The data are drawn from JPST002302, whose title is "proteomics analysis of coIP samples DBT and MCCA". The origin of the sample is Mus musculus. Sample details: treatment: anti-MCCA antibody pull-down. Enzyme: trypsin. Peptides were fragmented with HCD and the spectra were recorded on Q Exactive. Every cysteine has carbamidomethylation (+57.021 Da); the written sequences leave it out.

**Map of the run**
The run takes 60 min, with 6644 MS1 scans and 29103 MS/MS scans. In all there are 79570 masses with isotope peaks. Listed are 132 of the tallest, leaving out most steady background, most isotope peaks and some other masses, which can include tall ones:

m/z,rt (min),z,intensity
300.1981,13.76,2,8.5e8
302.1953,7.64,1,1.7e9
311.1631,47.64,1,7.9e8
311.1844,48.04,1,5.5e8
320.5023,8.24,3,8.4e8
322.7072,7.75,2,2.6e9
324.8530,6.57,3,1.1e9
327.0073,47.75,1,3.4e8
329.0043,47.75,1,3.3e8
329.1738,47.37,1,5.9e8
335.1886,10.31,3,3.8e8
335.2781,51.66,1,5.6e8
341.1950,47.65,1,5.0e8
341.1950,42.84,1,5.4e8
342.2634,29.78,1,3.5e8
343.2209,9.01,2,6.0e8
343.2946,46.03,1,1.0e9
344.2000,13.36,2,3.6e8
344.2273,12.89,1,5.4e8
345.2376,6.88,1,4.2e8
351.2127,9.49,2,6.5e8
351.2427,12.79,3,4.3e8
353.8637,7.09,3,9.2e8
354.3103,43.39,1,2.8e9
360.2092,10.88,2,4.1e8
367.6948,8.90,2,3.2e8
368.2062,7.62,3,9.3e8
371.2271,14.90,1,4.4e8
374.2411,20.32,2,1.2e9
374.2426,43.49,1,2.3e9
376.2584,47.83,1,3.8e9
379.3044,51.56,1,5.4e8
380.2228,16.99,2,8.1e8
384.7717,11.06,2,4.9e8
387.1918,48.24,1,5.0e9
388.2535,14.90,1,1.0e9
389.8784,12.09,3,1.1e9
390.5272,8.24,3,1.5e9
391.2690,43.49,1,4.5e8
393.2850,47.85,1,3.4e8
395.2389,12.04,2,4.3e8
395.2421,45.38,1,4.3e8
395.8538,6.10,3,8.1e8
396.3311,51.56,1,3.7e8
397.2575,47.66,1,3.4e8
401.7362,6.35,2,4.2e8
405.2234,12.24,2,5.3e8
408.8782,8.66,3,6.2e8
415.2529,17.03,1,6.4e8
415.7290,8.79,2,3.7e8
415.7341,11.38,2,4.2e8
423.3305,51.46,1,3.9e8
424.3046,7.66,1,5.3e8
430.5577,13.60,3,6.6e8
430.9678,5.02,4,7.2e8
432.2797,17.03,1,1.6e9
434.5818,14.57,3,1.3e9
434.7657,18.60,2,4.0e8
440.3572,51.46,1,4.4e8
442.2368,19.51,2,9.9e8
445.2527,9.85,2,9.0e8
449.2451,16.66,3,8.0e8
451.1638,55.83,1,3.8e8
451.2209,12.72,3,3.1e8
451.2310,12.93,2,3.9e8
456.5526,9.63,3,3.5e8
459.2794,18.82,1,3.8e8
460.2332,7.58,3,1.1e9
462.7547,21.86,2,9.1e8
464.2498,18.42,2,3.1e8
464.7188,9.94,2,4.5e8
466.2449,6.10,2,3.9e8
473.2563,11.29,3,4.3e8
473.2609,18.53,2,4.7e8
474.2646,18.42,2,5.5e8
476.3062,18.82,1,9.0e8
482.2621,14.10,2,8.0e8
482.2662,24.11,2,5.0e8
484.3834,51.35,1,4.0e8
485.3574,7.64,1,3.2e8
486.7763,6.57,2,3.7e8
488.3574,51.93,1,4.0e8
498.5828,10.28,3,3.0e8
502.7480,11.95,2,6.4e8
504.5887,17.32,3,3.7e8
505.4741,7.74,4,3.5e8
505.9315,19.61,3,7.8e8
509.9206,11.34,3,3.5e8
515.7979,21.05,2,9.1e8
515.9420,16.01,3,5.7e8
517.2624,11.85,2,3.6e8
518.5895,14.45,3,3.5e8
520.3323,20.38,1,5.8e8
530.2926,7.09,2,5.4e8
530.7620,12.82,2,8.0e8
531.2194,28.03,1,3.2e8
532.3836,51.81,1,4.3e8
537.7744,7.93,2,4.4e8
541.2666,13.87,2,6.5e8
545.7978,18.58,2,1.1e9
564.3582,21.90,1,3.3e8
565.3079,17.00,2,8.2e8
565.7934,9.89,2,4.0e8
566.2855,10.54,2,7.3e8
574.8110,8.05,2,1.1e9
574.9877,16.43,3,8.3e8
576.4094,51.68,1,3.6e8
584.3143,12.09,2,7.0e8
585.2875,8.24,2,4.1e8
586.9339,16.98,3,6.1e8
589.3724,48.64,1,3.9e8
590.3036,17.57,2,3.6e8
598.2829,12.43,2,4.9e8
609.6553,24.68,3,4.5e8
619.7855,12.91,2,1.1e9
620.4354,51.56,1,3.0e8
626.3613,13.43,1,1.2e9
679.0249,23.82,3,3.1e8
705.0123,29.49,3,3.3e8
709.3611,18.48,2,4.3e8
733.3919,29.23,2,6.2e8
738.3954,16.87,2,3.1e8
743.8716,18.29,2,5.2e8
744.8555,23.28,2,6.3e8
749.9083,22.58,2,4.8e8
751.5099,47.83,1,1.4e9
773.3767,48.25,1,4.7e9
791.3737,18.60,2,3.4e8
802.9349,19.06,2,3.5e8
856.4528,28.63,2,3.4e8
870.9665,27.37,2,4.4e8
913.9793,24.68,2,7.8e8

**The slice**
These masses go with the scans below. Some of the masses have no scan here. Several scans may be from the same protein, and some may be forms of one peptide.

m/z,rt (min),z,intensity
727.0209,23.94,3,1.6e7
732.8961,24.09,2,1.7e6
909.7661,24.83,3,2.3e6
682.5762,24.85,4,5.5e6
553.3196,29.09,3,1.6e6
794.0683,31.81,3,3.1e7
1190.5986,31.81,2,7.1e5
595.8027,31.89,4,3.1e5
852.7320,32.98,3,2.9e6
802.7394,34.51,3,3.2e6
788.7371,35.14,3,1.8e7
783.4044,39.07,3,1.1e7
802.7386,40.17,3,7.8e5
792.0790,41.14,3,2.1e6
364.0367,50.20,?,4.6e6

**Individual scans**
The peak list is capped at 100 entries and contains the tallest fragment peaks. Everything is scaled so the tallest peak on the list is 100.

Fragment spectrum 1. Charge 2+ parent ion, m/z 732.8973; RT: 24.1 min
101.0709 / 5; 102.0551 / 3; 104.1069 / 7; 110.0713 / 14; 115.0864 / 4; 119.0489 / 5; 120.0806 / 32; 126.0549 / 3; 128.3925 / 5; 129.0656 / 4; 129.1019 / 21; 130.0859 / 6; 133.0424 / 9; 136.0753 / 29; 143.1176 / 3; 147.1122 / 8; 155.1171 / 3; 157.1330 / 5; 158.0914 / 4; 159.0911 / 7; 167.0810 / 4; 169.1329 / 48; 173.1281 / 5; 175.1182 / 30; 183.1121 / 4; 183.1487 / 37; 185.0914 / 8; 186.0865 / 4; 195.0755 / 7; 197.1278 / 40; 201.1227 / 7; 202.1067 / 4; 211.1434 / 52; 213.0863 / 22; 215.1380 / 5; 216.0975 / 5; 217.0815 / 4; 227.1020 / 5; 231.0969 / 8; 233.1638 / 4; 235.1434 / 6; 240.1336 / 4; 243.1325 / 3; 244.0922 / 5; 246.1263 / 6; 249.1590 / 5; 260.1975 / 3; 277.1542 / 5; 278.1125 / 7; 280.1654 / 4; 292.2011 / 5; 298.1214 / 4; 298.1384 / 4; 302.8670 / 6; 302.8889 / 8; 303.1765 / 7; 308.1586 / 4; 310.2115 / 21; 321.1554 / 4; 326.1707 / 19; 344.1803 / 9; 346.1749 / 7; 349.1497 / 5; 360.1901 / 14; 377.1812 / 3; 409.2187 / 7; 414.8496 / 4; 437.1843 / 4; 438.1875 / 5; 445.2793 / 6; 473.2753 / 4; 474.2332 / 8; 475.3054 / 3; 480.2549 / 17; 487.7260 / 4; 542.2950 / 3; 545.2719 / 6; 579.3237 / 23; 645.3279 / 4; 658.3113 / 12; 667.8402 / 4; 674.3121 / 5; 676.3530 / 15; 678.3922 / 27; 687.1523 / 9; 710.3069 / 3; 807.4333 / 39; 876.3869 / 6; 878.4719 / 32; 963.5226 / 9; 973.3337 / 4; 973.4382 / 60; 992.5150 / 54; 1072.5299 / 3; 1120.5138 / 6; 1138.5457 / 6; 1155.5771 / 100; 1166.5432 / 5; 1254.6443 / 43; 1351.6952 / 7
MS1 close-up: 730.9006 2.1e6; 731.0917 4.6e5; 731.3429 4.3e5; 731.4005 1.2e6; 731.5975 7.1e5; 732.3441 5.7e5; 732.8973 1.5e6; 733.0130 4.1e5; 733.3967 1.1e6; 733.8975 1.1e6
Interpretation: LPVYNAEVVAAYR
Probability correct: 99%
Protein: Myosin-6 (Myh6, Q02566) (or a close relative)
Peak annotations:
mz,ion
102.0551,imm E
136.0753,imm Y
158.0914,y1-NH3
169.1329,int(PV-CO)
175.1182,y1
183.1487,a2
186.0865,int(NA)
197.1278,int(PV)
211.1434,b2
278.1125,int(YN)
292.2011,b3-H2O
310.2115,b3
321.1554,y2-NH3
349.1497,int(YNA)
360.1901,int(PVY)
377.1812,int(VYN)
409.2187,y3
445.2793,a4
473.2753,b4
474.2332,int(PVYN)
480.2549,y4
545.2719,int(PVYNA)
579.3237,y5
667.8402,y12-NH3^2+
674.3121,int(PVYNAE)
676.3530,y12^2+
678.3922,y6
807.4333,y7
878.4719,y8
992.5150,y9
1138.5457,y10-NH3
1155.5771,y10
1254.6443,y11
1351.6952,y12

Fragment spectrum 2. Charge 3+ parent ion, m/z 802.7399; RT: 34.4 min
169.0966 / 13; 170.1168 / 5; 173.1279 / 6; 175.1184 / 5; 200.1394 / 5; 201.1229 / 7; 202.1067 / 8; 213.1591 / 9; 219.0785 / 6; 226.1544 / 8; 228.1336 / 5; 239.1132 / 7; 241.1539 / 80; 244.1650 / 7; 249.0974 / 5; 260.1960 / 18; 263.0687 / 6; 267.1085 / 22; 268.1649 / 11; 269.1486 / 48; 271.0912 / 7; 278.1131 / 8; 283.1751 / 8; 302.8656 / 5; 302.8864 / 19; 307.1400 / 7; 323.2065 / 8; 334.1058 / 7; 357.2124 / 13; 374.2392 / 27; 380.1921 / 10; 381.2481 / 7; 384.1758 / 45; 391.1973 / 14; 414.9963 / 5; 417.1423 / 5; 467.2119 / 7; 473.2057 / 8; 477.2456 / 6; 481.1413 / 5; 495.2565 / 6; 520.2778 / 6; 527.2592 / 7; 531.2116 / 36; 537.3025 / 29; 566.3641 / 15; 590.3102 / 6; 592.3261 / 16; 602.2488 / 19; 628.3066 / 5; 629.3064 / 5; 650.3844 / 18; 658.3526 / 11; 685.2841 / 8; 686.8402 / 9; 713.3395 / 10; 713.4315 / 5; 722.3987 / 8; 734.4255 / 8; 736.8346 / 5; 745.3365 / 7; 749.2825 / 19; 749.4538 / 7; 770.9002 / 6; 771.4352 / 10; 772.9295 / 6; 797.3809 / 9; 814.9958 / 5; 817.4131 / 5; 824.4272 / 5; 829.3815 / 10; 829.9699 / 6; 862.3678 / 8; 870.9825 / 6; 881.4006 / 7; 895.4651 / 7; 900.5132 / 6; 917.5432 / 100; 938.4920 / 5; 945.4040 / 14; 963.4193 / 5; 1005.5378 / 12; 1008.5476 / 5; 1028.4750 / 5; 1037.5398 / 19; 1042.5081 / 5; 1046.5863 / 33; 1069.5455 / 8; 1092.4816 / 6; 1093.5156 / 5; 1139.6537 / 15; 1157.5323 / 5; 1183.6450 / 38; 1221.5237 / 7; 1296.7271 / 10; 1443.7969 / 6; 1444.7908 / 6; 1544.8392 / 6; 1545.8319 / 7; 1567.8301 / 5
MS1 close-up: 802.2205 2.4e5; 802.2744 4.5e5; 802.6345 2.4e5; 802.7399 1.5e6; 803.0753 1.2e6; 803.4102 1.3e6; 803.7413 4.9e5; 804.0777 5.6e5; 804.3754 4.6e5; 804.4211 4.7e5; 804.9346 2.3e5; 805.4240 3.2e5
Interpretation: (ac)-IEDMAM(ox)LTFLHEPAVLYNLK
Probability correct: 85%
Protein: Myosin-6 (Myh6, Q02566) (or a close relative)
Peak annotations:
mz,ion
260.1960,y2
268.1649,int(PAV)
357.2124,y3-NH3
374.2392,y3
380.1921,int(LHE)
381.2481,int(PAVL)
391.1973,int(LYN)
477.2456,int(LHEP)
520.2778,y4-NH3
527.2592,int(FLHE)
531.2116,b4
537.3025,y4
592.3261,y10^2+
602.2488,b5
650.3844,y5
658.3526,int(PAVLYN)
685.2841,b6-CH4SO
722.3987,y12^2+
745.3365,b12^2+
749.2825,b6
749.4538,y6
772.9295,y13^2+
829.3815,b14^2+
862.3678,b7
900.5132,y8-NH3
917.5432,y8
945.4040,b8-H2O
963.4193,b8
1046.5863,y9
1092.4816,b9-H2O
1183.6450,y10
1296.7271,y11
1443.7969,y12
1444.7908,y12 M+1
1544.8392,y13
1545.8319,y13 M+1

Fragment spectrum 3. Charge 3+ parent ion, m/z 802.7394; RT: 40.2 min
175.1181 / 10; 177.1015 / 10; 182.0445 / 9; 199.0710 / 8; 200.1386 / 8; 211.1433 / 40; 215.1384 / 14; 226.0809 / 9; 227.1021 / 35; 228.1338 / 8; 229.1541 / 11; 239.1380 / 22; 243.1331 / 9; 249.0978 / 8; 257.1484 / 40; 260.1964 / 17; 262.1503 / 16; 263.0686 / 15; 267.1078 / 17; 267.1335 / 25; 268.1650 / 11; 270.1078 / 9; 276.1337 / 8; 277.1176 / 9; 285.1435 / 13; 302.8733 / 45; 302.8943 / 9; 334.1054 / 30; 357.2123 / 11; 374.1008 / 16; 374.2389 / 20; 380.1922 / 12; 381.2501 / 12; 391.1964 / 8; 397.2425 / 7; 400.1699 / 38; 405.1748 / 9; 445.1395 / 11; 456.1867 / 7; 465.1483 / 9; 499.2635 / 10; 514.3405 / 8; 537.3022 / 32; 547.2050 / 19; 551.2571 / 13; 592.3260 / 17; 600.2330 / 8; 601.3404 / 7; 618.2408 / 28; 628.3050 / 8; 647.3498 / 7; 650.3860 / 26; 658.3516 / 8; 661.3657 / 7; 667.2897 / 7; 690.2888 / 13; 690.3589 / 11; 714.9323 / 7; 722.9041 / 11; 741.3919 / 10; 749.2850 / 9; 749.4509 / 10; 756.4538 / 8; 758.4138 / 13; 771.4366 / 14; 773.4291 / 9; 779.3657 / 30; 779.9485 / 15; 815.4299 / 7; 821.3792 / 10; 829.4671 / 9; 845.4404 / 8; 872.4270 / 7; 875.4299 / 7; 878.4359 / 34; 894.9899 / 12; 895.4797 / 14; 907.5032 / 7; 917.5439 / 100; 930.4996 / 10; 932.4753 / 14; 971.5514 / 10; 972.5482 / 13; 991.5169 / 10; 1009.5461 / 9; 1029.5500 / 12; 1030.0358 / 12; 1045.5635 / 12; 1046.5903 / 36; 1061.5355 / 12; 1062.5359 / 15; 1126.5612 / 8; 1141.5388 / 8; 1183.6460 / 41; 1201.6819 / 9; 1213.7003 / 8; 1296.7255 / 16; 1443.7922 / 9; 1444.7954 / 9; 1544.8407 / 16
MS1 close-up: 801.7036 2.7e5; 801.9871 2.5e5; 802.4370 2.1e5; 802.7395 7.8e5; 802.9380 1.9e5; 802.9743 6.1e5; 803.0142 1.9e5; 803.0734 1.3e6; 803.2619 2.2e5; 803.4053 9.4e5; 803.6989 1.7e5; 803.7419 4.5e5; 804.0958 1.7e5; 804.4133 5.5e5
The same precursor as scan 2, but 6 min later. A modification may sit on another residue here, which would move the fragments between the two sites. Shared peaks include scan 2's y6, y8, y9, y10, y10^2+, y11, y12 and y13.
Interpretation: (ac)-IEDM(ox)AMLTFLHEPAVLYNLK
Probability correct: 85%
Protein: Myosin-6 (Myh6, Q02566) (or a close relative)
Peak annotations:
mz,ion
257.1484,a2
260.1964,y2
267.1335,b2-H2O
268.1650,int(PAV)
285.1435,b2
334.1054,int(DM(ox)A)
357.2123,y3-NH3
374.2389,y3
380.1922,int(LHE)
381.2501,int(PAVL)
391.1964,int(LYN)
400.1699,b3
465.1483,int(DM(ox)AM)
499.2635,int(TFLH)
537.3022,y4
547.2050,b4
592.3260,y10^2+
600.2330,b5-H2O
618.2408,b5
650.3860,y5
658.3516,int(PAVLYN)
749.2850,b6
749.4509,y6
829.4671,y14^2+
894.9899,y15^2+
917.5439,y8
930.4996,y16^2+
1029.5500,y9-NH3
1046.5903,y9
1061.5355,y18^2+
1183.6460,y10
1296.7255,y11
1443.7922,y12
1444.7954,y12 M+1
1544.8407,y13

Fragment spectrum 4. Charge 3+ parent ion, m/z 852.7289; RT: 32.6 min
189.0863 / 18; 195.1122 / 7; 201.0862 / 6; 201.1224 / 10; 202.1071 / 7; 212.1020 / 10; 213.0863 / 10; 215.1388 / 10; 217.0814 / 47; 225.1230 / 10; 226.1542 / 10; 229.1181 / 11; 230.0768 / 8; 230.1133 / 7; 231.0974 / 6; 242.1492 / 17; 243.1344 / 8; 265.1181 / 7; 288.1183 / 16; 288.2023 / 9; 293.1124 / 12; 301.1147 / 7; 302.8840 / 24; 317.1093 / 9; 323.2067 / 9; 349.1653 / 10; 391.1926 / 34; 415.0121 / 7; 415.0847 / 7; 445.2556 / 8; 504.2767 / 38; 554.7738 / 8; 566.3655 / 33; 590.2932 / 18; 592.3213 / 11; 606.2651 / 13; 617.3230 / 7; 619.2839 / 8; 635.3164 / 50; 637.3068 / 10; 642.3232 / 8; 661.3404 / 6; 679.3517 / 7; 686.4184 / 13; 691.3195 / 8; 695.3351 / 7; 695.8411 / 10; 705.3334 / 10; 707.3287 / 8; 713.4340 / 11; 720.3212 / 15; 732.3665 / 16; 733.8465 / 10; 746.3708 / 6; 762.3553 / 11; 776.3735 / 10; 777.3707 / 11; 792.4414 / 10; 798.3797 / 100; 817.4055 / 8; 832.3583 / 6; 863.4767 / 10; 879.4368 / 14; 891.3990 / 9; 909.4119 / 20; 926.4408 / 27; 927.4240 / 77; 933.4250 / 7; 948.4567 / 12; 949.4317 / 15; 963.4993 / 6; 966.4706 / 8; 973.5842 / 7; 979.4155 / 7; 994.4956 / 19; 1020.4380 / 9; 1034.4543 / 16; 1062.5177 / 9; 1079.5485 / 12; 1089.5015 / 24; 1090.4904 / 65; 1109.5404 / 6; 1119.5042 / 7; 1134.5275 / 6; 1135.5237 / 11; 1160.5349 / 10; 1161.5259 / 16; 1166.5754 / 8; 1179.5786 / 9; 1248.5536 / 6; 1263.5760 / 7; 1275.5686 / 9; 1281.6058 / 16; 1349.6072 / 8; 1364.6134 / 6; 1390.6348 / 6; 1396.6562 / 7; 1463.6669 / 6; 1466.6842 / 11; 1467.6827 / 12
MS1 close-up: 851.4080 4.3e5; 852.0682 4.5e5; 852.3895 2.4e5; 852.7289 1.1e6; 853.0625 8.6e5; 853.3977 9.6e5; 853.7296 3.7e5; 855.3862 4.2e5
Interpretation: SEAPPHIFSISDNAYQ(deam)YMLTDR
Probability correct: 80%
Could also be: SEAPPHIFSISDNAYQYMLTDR selected as M+1 (confidence 10%)
The 1 Da shift has two readings: isotope or deamidation.
Protein: Myosin-6 (Myh6, Q02566) (or a close relative)
Peak annotations (top candidate):
mz,ion
189.0863,a2
195.1122,int(PP)
201.0862,int(EA)
201.1224,int(SI)
215.1388,int(LT)
217.0814,b2
230.0768,int(DN)
265.1181,int(YQ(deam)-CO)
288.1183,b3
293.1124,int(YQ(deam))
301.1147,int(DNA)
317.1093,int(SDN)
391.1926,y3
445.2556,int(PPHI)
504.2767,y4
592.3213,int(PPHIF)
619.2839,b6
635.3164,y5
679.3517,int(PPHIFS)
732.3665,b7
733.8465,b14^2+
798.3797,y6
879.4368,b8
909.4119,y7-H2O
927.4240,y7
948.4567,b9-H2O
966.4706,b9
1079.5485,b10
1090.4904,y8
1161.5259,y9
1166.5754,b11
1275.5686,y10
1281.6058,b12
1466.6842,b14
1467.6827,b14 M+1

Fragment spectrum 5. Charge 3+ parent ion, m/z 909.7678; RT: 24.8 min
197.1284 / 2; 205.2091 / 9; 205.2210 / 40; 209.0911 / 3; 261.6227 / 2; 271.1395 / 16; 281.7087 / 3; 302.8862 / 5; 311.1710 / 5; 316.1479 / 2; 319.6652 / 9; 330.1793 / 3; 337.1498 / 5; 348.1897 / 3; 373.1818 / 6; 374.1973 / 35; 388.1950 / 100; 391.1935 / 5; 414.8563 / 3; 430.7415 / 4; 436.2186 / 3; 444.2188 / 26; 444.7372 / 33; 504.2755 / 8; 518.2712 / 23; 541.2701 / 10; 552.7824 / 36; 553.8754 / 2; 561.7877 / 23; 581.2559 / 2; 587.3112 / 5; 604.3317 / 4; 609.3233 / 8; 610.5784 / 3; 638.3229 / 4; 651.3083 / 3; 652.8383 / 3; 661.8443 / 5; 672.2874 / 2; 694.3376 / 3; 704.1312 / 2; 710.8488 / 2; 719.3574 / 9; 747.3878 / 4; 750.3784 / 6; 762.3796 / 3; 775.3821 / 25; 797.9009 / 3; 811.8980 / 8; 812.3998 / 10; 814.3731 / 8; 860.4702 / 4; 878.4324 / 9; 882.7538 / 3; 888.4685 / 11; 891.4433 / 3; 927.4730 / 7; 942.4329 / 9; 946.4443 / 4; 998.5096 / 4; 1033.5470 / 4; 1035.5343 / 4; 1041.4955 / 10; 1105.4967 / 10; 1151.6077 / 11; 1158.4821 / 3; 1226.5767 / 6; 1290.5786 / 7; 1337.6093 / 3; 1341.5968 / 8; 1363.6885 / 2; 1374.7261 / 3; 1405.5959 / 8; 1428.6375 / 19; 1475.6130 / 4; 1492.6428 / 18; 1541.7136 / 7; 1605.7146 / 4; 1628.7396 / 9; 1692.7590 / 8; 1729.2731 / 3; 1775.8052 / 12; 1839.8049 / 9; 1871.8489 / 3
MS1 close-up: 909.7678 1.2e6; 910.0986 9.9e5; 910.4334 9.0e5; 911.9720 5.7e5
Interpretation: RSEAPPHIFSISDNAYQYM(ox)LTDR
Probability correct: 99%
Protein: Myosin-6 (Myh6, Q02566) (or a close relative)
Peak annotations:
mz,ion
271.1395,b5^2+
316.1479,int(ISD)
319.6652,b6^2+
330.1793,int(IFS-H2O)
348.1897,int(IFS)
373.1818,b3
388.1950,b7^2+
391.1935,y3
436.2186,b8-NH3^2+
444.2188,b4
444.7372,b8^2+
504.2755,y4
518.2712,b9^2+
541.2701,b5
552.7824,b10-H2O^2+
561.7877,b10^2+
587.3112,y5-CH4SO
609.3233,b11-H2O^2+
638.3229,b6
651.3083,y5
652.8383,b12-H2O^2+
661.8443,b12^2+
710.8488,b13-NH3^2+
719.3574,b13^2+
747.3878,a7
750.3784,y6-CH4SO
775.3821,b7
811.8980,b15^2+
812.3998,b15^2+ M+1
814.3731,y6
860.4702,a8
878.4324,y7-CH4SO
888.4685,b8
942.4329,y7
1035.5343,b9
1041.4955,y8-CH4SO
1105.4967,y8
1226.5767,y10-CH4SO
1290.5786,y10
1341.5968,y11-CH4SO
1405.5959,y11
1428.6375,y12-CH4SO
1475.6130,y12-NH3
1492.6428,y12
1541.7136,y13-CH4SO
1605.7146,y13
1692.7590,y14
1839.8049,y15

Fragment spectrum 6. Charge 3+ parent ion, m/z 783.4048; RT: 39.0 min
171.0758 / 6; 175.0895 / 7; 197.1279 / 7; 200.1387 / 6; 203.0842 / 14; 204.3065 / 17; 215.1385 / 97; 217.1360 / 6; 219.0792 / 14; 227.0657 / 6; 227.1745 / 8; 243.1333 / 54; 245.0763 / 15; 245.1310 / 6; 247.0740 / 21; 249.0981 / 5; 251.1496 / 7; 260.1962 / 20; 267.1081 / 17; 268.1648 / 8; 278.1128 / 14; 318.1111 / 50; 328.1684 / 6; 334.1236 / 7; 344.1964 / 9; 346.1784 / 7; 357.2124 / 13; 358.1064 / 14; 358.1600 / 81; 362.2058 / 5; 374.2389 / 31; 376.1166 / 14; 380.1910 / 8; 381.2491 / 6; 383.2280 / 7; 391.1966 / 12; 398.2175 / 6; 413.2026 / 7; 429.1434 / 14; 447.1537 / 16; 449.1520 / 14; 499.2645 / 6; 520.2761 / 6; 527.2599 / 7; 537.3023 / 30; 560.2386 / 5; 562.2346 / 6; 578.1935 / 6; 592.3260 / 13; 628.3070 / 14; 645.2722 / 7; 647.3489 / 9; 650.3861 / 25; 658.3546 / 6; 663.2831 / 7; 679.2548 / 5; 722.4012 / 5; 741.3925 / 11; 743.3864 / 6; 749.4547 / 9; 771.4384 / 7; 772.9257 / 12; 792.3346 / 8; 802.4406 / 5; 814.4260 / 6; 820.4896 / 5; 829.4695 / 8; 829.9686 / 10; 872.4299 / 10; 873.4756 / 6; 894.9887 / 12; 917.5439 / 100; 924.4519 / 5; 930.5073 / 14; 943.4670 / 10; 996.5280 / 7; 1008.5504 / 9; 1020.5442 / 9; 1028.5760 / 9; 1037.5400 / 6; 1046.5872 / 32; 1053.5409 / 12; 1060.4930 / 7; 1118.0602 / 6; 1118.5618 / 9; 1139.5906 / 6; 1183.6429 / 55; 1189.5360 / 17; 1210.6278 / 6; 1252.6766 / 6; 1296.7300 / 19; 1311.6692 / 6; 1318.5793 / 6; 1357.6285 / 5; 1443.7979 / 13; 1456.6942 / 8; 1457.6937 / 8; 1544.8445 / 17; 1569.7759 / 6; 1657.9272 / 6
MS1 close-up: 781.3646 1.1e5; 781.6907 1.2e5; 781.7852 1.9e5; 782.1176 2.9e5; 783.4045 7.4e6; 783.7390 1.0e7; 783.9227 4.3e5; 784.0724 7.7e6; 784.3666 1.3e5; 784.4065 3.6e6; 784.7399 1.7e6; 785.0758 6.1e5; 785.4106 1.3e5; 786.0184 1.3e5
Compared with scan 3, the neutral mass is about 58.00 Da lighter. Shared peaks include that scan's y10, y10^2+, y11, y12, y13, y14^2+, y15^2+ and y16^2+. Moved by the same mass: scan 3's b5 to 560.2386.
Interpretation: IEDMAMLTFLHEPAVLYNLK
Probability correct: 99%
Protein: Myosin-6 (Myh6, Q02566) (or a close relative)
Peak annotations:
mz,ion
175.0895,int(MA-CO)
203.0842,int(MA)
215.1385,a2
217.1360,int(ML-CO)
219.0792,int(DM-CO)
227.0657,int(ED-H2O)
243.1333,b2
245.0763,int(ED)
245.1310,int(ML)
247.0740,int(DM)
249.0981,int(HE-H2O)
251.1496,int(LH)
260.1962,y2
267.1081,int(HE)
268.1648,int(PAV)
278.1128,int(YN)
318.1111,int(DMA)
328.1684,int(MLT-H2O)
334.1236,int(MAM)
344.1964,int(LTF-H2O)
346.1784,int(MLT)
357.2124,y3-NH3
358.1064,int(EDM-H2O)
358.1600,b3
362.2058,int(LTF)
374.2389,y3
376.1166,int(EDM)
380.1910,int(LHE)
381.2491,int(PAVL)
391.1966,int(LYN)
398.2175,int(FLH)
447.1537,int(EDMA)
449.1520,int(DMAM)
499.2645,int(TFLH)
520.2761,y4-NH3
527.2599,int(FLHE)
537.3023,y4
560.2386,b5
592.3260,y10^2+
650.3861,y5
658.3546,int(PAVLYN)
722.4012,y12^2+
749.4547,y6
772.9257,y13^2+
820.4896,y7
829.4695,y14^2+
829.9686,y14^2+ M+1
894.9887,y15^2+
917.5439,y8
930.5073,y16^2+
1028.5760,y9-H2O
1046.5872,y9
1053.5409,y18^2+
1118.0602,y19^2+
1118.5618,y19^2+ M+1
1183.6429,y10
1296.7300,y11
1443.7979,y12
1544.8445,y13
1657.9272,y14

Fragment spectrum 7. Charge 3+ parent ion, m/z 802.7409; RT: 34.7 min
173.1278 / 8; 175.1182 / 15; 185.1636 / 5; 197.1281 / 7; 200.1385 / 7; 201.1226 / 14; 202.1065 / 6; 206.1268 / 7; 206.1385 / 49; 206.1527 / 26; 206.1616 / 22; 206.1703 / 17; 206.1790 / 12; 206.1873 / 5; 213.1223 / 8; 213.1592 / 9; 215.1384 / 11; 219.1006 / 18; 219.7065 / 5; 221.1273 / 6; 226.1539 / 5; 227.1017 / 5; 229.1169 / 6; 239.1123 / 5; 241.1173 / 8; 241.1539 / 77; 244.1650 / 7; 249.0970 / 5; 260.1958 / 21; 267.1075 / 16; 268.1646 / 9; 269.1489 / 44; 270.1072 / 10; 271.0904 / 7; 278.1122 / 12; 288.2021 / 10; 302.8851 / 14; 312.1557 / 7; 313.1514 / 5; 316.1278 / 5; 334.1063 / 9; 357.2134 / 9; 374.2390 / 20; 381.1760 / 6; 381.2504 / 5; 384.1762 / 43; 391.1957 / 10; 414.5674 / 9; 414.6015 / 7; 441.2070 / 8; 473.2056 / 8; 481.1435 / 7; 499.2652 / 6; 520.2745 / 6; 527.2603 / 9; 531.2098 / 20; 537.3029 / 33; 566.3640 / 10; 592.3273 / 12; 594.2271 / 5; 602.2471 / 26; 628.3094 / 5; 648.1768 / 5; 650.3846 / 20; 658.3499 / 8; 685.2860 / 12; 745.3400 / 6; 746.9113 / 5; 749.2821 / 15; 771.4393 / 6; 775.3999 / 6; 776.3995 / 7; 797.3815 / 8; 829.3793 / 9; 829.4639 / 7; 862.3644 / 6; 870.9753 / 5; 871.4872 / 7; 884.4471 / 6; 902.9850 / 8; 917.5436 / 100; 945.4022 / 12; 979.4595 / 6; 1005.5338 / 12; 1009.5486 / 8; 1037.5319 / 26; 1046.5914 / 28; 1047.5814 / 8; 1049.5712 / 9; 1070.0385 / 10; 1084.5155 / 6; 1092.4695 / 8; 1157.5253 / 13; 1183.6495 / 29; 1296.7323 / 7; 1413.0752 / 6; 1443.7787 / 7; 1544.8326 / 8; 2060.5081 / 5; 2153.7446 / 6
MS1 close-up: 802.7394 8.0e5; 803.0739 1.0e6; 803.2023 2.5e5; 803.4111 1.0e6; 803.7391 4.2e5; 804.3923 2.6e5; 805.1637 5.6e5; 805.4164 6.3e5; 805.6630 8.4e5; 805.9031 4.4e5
Same precursor as scan 2 and at about the same time. Shared peaks include scan 2's y5, y8, y9, y10, y10^2+, y11, y12 and y13.
Interpretation: (ac)-IEDMAM(ox)LTFLHEPAVLYNLK
Probability correct: 80%
Protein: Myosin-6 (Myh6, Q02566) (or a close relative), if the peptide is right
Peak annotations:
mz,ion
260.1958,y2
268.1646,int(PAV)
357.2134,y3-NH3
374.2390,y3
381.2504,int(PAVL)
391.1957,int(LYN)
499.2652,int(TFLH)
520.2745,y4-NH3
527.2603,int(FLHE)
531.2098,b4
537.3029,y4
592.3273,y10^2+
602.2471,b5
650.3846,y5
658.3499,int(PAVLYN)
685.2860,b6-CH4SO
745.3400,b12^2+
749.2821,b6
829.3793,b14^2+
829.4639,y14^2+
862.3644,b7
902.9850,y15^2+
917.5436,y8
945.4022,b8-H2O
1046.5914,y9
1092.4695,b9-H2O
1183.6495,y10
1296.7323,y11
1443.7787,y12
1544.8326,y13

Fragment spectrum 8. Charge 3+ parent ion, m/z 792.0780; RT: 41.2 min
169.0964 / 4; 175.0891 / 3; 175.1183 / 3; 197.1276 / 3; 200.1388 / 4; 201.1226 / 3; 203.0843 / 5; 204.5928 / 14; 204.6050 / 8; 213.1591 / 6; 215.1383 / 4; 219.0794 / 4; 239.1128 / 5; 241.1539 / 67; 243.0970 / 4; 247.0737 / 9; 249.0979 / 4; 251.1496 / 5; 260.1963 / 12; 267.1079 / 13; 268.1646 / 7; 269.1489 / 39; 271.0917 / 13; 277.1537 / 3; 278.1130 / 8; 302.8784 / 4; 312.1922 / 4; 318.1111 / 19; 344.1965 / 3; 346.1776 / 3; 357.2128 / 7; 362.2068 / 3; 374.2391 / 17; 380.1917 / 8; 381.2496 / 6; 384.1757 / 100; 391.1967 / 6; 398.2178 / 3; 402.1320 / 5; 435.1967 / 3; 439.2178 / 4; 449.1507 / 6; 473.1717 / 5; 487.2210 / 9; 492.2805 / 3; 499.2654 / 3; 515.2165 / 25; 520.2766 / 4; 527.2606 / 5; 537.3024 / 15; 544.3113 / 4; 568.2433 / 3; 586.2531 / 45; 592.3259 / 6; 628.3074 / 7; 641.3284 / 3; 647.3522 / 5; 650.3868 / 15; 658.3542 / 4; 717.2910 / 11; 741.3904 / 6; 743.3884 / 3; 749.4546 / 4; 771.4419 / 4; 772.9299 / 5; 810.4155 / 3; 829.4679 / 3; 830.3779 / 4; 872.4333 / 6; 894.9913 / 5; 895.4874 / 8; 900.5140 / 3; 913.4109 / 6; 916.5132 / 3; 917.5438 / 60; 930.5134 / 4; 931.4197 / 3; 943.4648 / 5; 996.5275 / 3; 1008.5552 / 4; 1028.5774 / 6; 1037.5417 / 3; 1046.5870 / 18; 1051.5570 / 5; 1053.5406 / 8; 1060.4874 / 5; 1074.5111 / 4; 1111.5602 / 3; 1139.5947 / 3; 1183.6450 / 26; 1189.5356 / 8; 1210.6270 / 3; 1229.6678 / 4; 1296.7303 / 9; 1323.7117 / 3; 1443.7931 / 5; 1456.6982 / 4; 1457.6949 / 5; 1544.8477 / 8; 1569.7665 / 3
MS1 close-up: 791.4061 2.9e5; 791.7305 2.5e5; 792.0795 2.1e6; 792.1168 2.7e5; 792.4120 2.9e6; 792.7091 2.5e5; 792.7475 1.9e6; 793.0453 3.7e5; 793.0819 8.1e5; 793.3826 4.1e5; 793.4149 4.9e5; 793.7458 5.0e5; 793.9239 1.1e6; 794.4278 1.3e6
Compared with scan 6, this peptide measures about 26.02 Da heavier. Recurring here: scan 6's y11, y12, y13, y13^2+, y14^2+, y15^2+, y16^2+ and y18^2+. Moved by the same mass: that scan's b2 to 269.1489, b3 to 384.1757, b5 to 586.2531.
Interpretation: (+26)-IEDMAMLTFLHEPAVLYNLK
Probability correct: 90%
Protein: Myosin-6 (Myh6, Q02566) (or a close relative)
Peak annotations:
mz,ion
169.0964,int(PA)
175.0891,int(MA-CO)
197.1276,int(LT-H2O)
203.0843,int(MA)
213.1591,int(VL)
215.1383,int(LT)
219.0794,int(DM-CO)
239.1128,int(HE-CO)
241.1539,a2
247.0737,int(DM)
249.0979,int(HE-H2O)
251.1496,int(LH)
260.1963,y2
267.1079,int(HE)
268.1646,int(PAV)
269.1489,b2
277.1537,int(LY)
278.1130,int(YN)
318.1111,int(DMA)
344.1965,int(LTF-H2O)
346.1776,int(MLT)
357.2128,y3-NH3
362.2068,int(LTF)
374.2391,y3
380.1917,int(LHE)
381.2496,int(PAVL)
384.1757,b3
391.1967,int(LYN)
398.2178,int(FLH)
435.1967,int(HEPA)
449.1507,int(DMAM)
487.2210,a4
499.2654,int(TFLH)
515.2165,b4
520.2766,y4-NH3
527.2606,int(FLHE)
537.3024,y4
544.3113,int(PAVLY)
568.2433,b5-H2O
586.2531,b5
592.3259,y10^2+
650.3868,y5
658.3542,int(PAVLYN)
717.2910,b6
749.4546,y6
772.9299,y13^2+
829.4679,y14^2+
830.3779,b7
894.9913,y15^2+
895.4874,y15^2+ M+1
900.5140,y8-NH3
913.4109,b8-H2O
917.5438,y8
930.5134,y16^2+
931.4197,b8
1028.5774,y9-H2O
1046.5870,y9
1053.5406,y18^2+
1060.4874,b9-H2O
1183.6450,y10
1296.7303,y11
1443.7931,y12
1544.8477,y13

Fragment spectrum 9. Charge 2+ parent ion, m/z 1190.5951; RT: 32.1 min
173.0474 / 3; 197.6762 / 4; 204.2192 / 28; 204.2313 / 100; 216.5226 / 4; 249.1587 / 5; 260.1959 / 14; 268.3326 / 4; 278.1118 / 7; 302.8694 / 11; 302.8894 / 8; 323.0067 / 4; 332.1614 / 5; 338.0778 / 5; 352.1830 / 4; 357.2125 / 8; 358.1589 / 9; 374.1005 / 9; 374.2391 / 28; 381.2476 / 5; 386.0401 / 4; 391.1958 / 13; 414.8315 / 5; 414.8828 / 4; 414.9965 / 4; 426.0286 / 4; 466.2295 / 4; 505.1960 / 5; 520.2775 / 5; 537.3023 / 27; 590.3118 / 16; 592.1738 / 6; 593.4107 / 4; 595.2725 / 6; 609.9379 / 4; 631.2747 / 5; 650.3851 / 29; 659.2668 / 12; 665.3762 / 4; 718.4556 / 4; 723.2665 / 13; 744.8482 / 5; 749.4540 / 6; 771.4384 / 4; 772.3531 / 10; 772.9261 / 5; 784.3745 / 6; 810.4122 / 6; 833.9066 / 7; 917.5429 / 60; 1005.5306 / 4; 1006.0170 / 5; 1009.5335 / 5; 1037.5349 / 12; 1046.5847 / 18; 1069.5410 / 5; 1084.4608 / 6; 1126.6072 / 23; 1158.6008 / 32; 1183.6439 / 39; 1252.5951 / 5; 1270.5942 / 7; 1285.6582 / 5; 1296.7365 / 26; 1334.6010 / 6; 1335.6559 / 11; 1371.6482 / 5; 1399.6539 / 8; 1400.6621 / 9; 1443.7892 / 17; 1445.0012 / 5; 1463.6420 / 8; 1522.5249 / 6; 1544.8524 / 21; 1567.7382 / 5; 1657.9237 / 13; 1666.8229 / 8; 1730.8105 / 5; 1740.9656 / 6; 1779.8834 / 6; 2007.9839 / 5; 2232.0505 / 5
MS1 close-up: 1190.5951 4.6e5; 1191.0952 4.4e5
Compared with scan 3, this peptide measures about 26.02 Da lighter. Shared peaks include scan 3's y5, y6, y8, y9, y10, y11, y12 and y13. Moved by the same mass: that scan's b6 to 723.2665.
Interpretation: IEDM(ox)AM(ox)LTFLHEPAVLYNLK
Probability correct: 99%
Protein: Myosin-6 (Myh6, Q02566) (or a close relative)
Peak annotations:
mz,ion
260.1959,y2
278.1118,int(YN)
332.1614,int(AM(ox)L)
357.2125,y3-NH3
358.1589,b3
374.2391,y3
381.2476,int(PAVL)
391.1958,int(LYN)
505.1960,b4
520.2775,y4-NH3
537.3023,y4
650.3851,y5
659.2668,b6-CH4SO
723.2665,b6
749.4540,y6
772.3531,b7-CH4SO
772.9261,y13^2+
917.5429,y8
1037.5349,y18-CH4SO^2+
1046.5847,y9
1069.5410,y18^2+
1084.4608,b9
1158.6008,parent-CH4SO^2+
1183.6439,y10
1296.7365,y11
1334.6010,b11
1399.6539,b12-CH4SO
1400.6621,b12-CH4SO M+1
1443.7892,y12
1463.6420,b12
1544.8524,y13
1567.7382,b14-CH4SO
1657.9237,y14
1730.8105,b15
1740.9656,y15-CH4SO
1779.8834,b16-CH4SO

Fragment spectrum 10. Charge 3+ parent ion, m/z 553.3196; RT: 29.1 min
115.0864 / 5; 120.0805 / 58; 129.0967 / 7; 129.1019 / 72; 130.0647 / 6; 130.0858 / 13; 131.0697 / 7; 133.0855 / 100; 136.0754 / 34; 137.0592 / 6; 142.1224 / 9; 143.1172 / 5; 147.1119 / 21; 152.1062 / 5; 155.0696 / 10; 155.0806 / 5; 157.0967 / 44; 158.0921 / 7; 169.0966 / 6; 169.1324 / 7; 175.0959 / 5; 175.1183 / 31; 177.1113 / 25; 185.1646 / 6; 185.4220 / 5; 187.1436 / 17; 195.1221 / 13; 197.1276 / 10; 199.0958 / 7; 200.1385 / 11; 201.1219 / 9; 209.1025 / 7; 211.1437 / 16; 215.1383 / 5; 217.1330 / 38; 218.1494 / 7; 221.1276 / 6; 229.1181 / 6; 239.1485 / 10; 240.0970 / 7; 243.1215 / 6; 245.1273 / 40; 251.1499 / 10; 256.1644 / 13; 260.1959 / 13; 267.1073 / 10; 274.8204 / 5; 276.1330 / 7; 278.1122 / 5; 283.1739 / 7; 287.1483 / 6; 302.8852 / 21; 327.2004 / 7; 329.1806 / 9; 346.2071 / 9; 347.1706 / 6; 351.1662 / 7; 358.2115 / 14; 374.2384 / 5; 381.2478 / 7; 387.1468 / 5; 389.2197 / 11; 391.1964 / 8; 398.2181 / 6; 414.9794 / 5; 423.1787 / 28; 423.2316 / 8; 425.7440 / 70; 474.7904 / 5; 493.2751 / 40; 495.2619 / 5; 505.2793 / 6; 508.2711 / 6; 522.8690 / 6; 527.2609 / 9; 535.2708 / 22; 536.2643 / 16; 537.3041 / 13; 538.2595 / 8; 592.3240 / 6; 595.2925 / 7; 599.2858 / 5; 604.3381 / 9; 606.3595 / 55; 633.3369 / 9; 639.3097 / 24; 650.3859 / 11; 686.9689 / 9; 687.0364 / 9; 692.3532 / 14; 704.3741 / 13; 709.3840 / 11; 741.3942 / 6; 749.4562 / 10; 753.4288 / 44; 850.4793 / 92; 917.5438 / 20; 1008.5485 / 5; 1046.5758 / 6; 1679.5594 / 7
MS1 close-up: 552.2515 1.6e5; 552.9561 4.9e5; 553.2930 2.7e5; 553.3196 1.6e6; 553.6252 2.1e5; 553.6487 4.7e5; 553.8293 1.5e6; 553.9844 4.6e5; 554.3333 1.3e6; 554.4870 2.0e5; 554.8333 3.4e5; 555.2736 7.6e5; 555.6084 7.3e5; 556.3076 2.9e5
Compared with scan 6, the neutral mass is about 690.26 Da lighter. The peaks in common include that scan's y2, y3, y4, y5, y6, y8, y9 and y10^2+.
Interpretation: LTFLHEPAVLYNLK
Probability correct: 90%
Protein: Myosin-6 (Myh6, Q02566) (or a close relative)
Peak annotations:
mz,ion
120.0805,imm F
129.1019,y1-H2O
130.0858,y1-NH3
136.0754,imm Y
147.1119,y1
187.1436,a2
197.1276,b2-H2O
215.1383,b2
260.1959,y2
374.2384,y3
537.3041,y4
592.3240,y10^2+
650.3859,y5
741.3942,b6
749.4562,y6
917.5438,y8
1008.5485,b9
1046.5758,y9

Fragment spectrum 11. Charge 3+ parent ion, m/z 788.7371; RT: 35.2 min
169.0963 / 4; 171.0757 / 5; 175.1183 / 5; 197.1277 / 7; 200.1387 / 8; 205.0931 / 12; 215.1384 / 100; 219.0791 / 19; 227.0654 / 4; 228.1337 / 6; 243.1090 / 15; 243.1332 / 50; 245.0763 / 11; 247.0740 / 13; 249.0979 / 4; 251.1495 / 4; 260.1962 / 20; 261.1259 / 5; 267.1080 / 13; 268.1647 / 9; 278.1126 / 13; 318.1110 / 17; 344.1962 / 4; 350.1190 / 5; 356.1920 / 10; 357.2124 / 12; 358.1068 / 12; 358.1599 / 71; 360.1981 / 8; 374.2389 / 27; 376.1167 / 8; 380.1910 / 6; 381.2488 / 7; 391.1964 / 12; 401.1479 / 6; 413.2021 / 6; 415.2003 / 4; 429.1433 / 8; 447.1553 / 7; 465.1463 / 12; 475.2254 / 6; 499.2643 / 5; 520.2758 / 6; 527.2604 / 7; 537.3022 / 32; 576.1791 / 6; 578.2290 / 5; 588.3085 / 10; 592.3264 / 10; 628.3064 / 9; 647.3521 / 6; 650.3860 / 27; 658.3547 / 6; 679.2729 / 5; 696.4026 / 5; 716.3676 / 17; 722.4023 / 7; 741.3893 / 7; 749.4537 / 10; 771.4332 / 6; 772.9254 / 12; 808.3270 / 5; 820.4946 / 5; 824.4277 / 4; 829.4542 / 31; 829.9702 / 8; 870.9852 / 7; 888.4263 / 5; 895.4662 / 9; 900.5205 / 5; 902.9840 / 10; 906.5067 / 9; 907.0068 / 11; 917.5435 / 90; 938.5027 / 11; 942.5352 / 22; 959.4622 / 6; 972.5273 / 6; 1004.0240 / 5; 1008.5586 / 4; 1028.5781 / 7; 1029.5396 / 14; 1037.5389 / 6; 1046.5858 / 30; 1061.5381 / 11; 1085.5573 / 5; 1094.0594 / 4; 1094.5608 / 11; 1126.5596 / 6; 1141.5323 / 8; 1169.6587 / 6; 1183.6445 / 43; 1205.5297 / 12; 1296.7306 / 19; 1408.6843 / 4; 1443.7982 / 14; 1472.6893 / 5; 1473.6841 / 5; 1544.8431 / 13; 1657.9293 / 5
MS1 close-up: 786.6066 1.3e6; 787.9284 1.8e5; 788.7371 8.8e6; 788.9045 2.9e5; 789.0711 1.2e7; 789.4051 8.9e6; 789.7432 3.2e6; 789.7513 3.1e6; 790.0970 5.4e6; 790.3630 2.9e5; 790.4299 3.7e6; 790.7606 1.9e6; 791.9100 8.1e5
Against scan 9, this peptide measures about 15.99 Da lighter. Recurring here: that scan's y8, y9, y10, y11, y12, y13, y13^2+ and y14. Moved by the same mass, divided by the ion's charge: scan 9's y18^2+ to 1061.5381.
Interpretation: IEDMAM(ox)LTFLHEPAVLYNLK
Probability correct: 99%
Protein: Myosin-6 (Myh6, Q02566) (or a close relative)
Peak annotations:
mz,ion
169.0963,int(PA)
200.1387,int(NL-CO)
215.1384,a2
219.0791,int(AM(ox))
227.0654,int(ED-H2O)
228.1337,int(NL)
243.1332,b2
245.0763,int(ED)
247.0740,int(DM)
249.0979,int(HE-H2O)
251.1495,int(LH)
260.1962,y2
261.1259,int(M(ox)L)
267.1080,int(HE)
268.1647,int(PAV)
278.1126,int(YN)
318.1110,int(DMA)
350.1190,int(MAM(ox))
357.2124,y3-NH3
358.1068,int(EDM-H2O)
358.1599,b3
374.2389,y3
376.1167,int(EDM)
380.1910,int(LHE)
381.2488,int(PAVL)
391.1964,int(LYN)
447.1553,int(EDMA)
465.1463,int(DMAM(ox))
499.2643,int(TFLH)
520.2758,y4-NH3
527.2604,int(FLHE)
537.3022,y4
592.3264,y10^2+
650.3860,y5
658.3547,int(PAVLYN)
722.4023,y12^2+
749.4537,y6
772.9254,y13^2+
820.4946,y7
870.9852,y15-CH4SO^2+
900.5205,y8-NH3
902.9840,y15^2+
906.5067,y16-CH4SO^2+
907.0068,y16-CH4SO^2+ M+1
917.5435,y8
938.5027,y16^2+
1004.0240,y17^2+
1028.5781,y9-H2O
1029.5396,y18-CH4SO^2+
1046.5858,y9
1061.5381,y18^2+
1183.6445,y10
1296.7306,y11
1443.7982,y12
1544.8431,y13
1657.9293,y14

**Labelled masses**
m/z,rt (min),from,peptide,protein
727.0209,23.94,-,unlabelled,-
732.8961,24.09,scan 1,LPVYNAEVVAAYR,Myh6 (or a close relative)
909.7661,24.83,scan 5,RSEAPPHIFSISDNAYQYM(ox)LTDR,Myh6 (or a close relative)
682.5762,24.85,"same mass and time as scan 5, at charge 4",RSEAPPHIFSISDNAYQYM(ox)LTDR,Myh6 (or a close relative)
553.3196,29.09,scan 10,LTFLHEPAVLYNLK,Myh6 (or a close relative)
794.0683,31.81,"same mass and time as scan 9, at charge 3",IEDM(ox)AM(ox)LTFLHEPAVLYNLK,Myh6 (or a close relative)
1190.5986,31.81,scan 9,IEDM(ox)AM(ox)LTFLHEPAVLYNLK,Myh6 (or a close relative)
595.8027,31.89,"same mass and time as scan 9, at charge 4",IEDM(ox)AM(ox)LTFLHEPAVLYNLK,Myh6 (or a close relative)
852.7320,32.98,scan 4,SEAPPHIFSISDNAYQ(deam)YMLTDR (uncertain),Myh6 (or a close relative)
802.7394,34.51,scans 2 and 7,(ac)-IEDMAM(ox)LTFLHEPAVLYNLK,Myh6 (or a close relative)
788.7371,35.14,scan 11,IEDMAM(ox)LTFLHEPAVLYNLK,Myh6 (or a close relative)
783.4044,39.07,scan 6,IEDMAMLTFLHEPAVLYNLK,Myh6 (or a close relative)
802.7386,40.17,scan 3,(ac)-IEDM(ox)AMLTFLHEPAVLYNLK,Myh6 (or a close relative)
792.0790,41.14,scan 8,(+26)-IEDMAMLTFLHEPAVLYNLK,Myh6 (or a close relative)
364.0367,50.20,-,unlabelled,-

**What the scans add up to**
- Scans 1, 2, 3, 4, 5, 6, 8, 9, 10 and 11: 5 peptides of Myosin-6 (Myh6, Q02566). These scans cover residues 87-106, 131-143 and 147-169 of its 1938 residues. Each could also come from a close relative. Scan 7 may belong here too.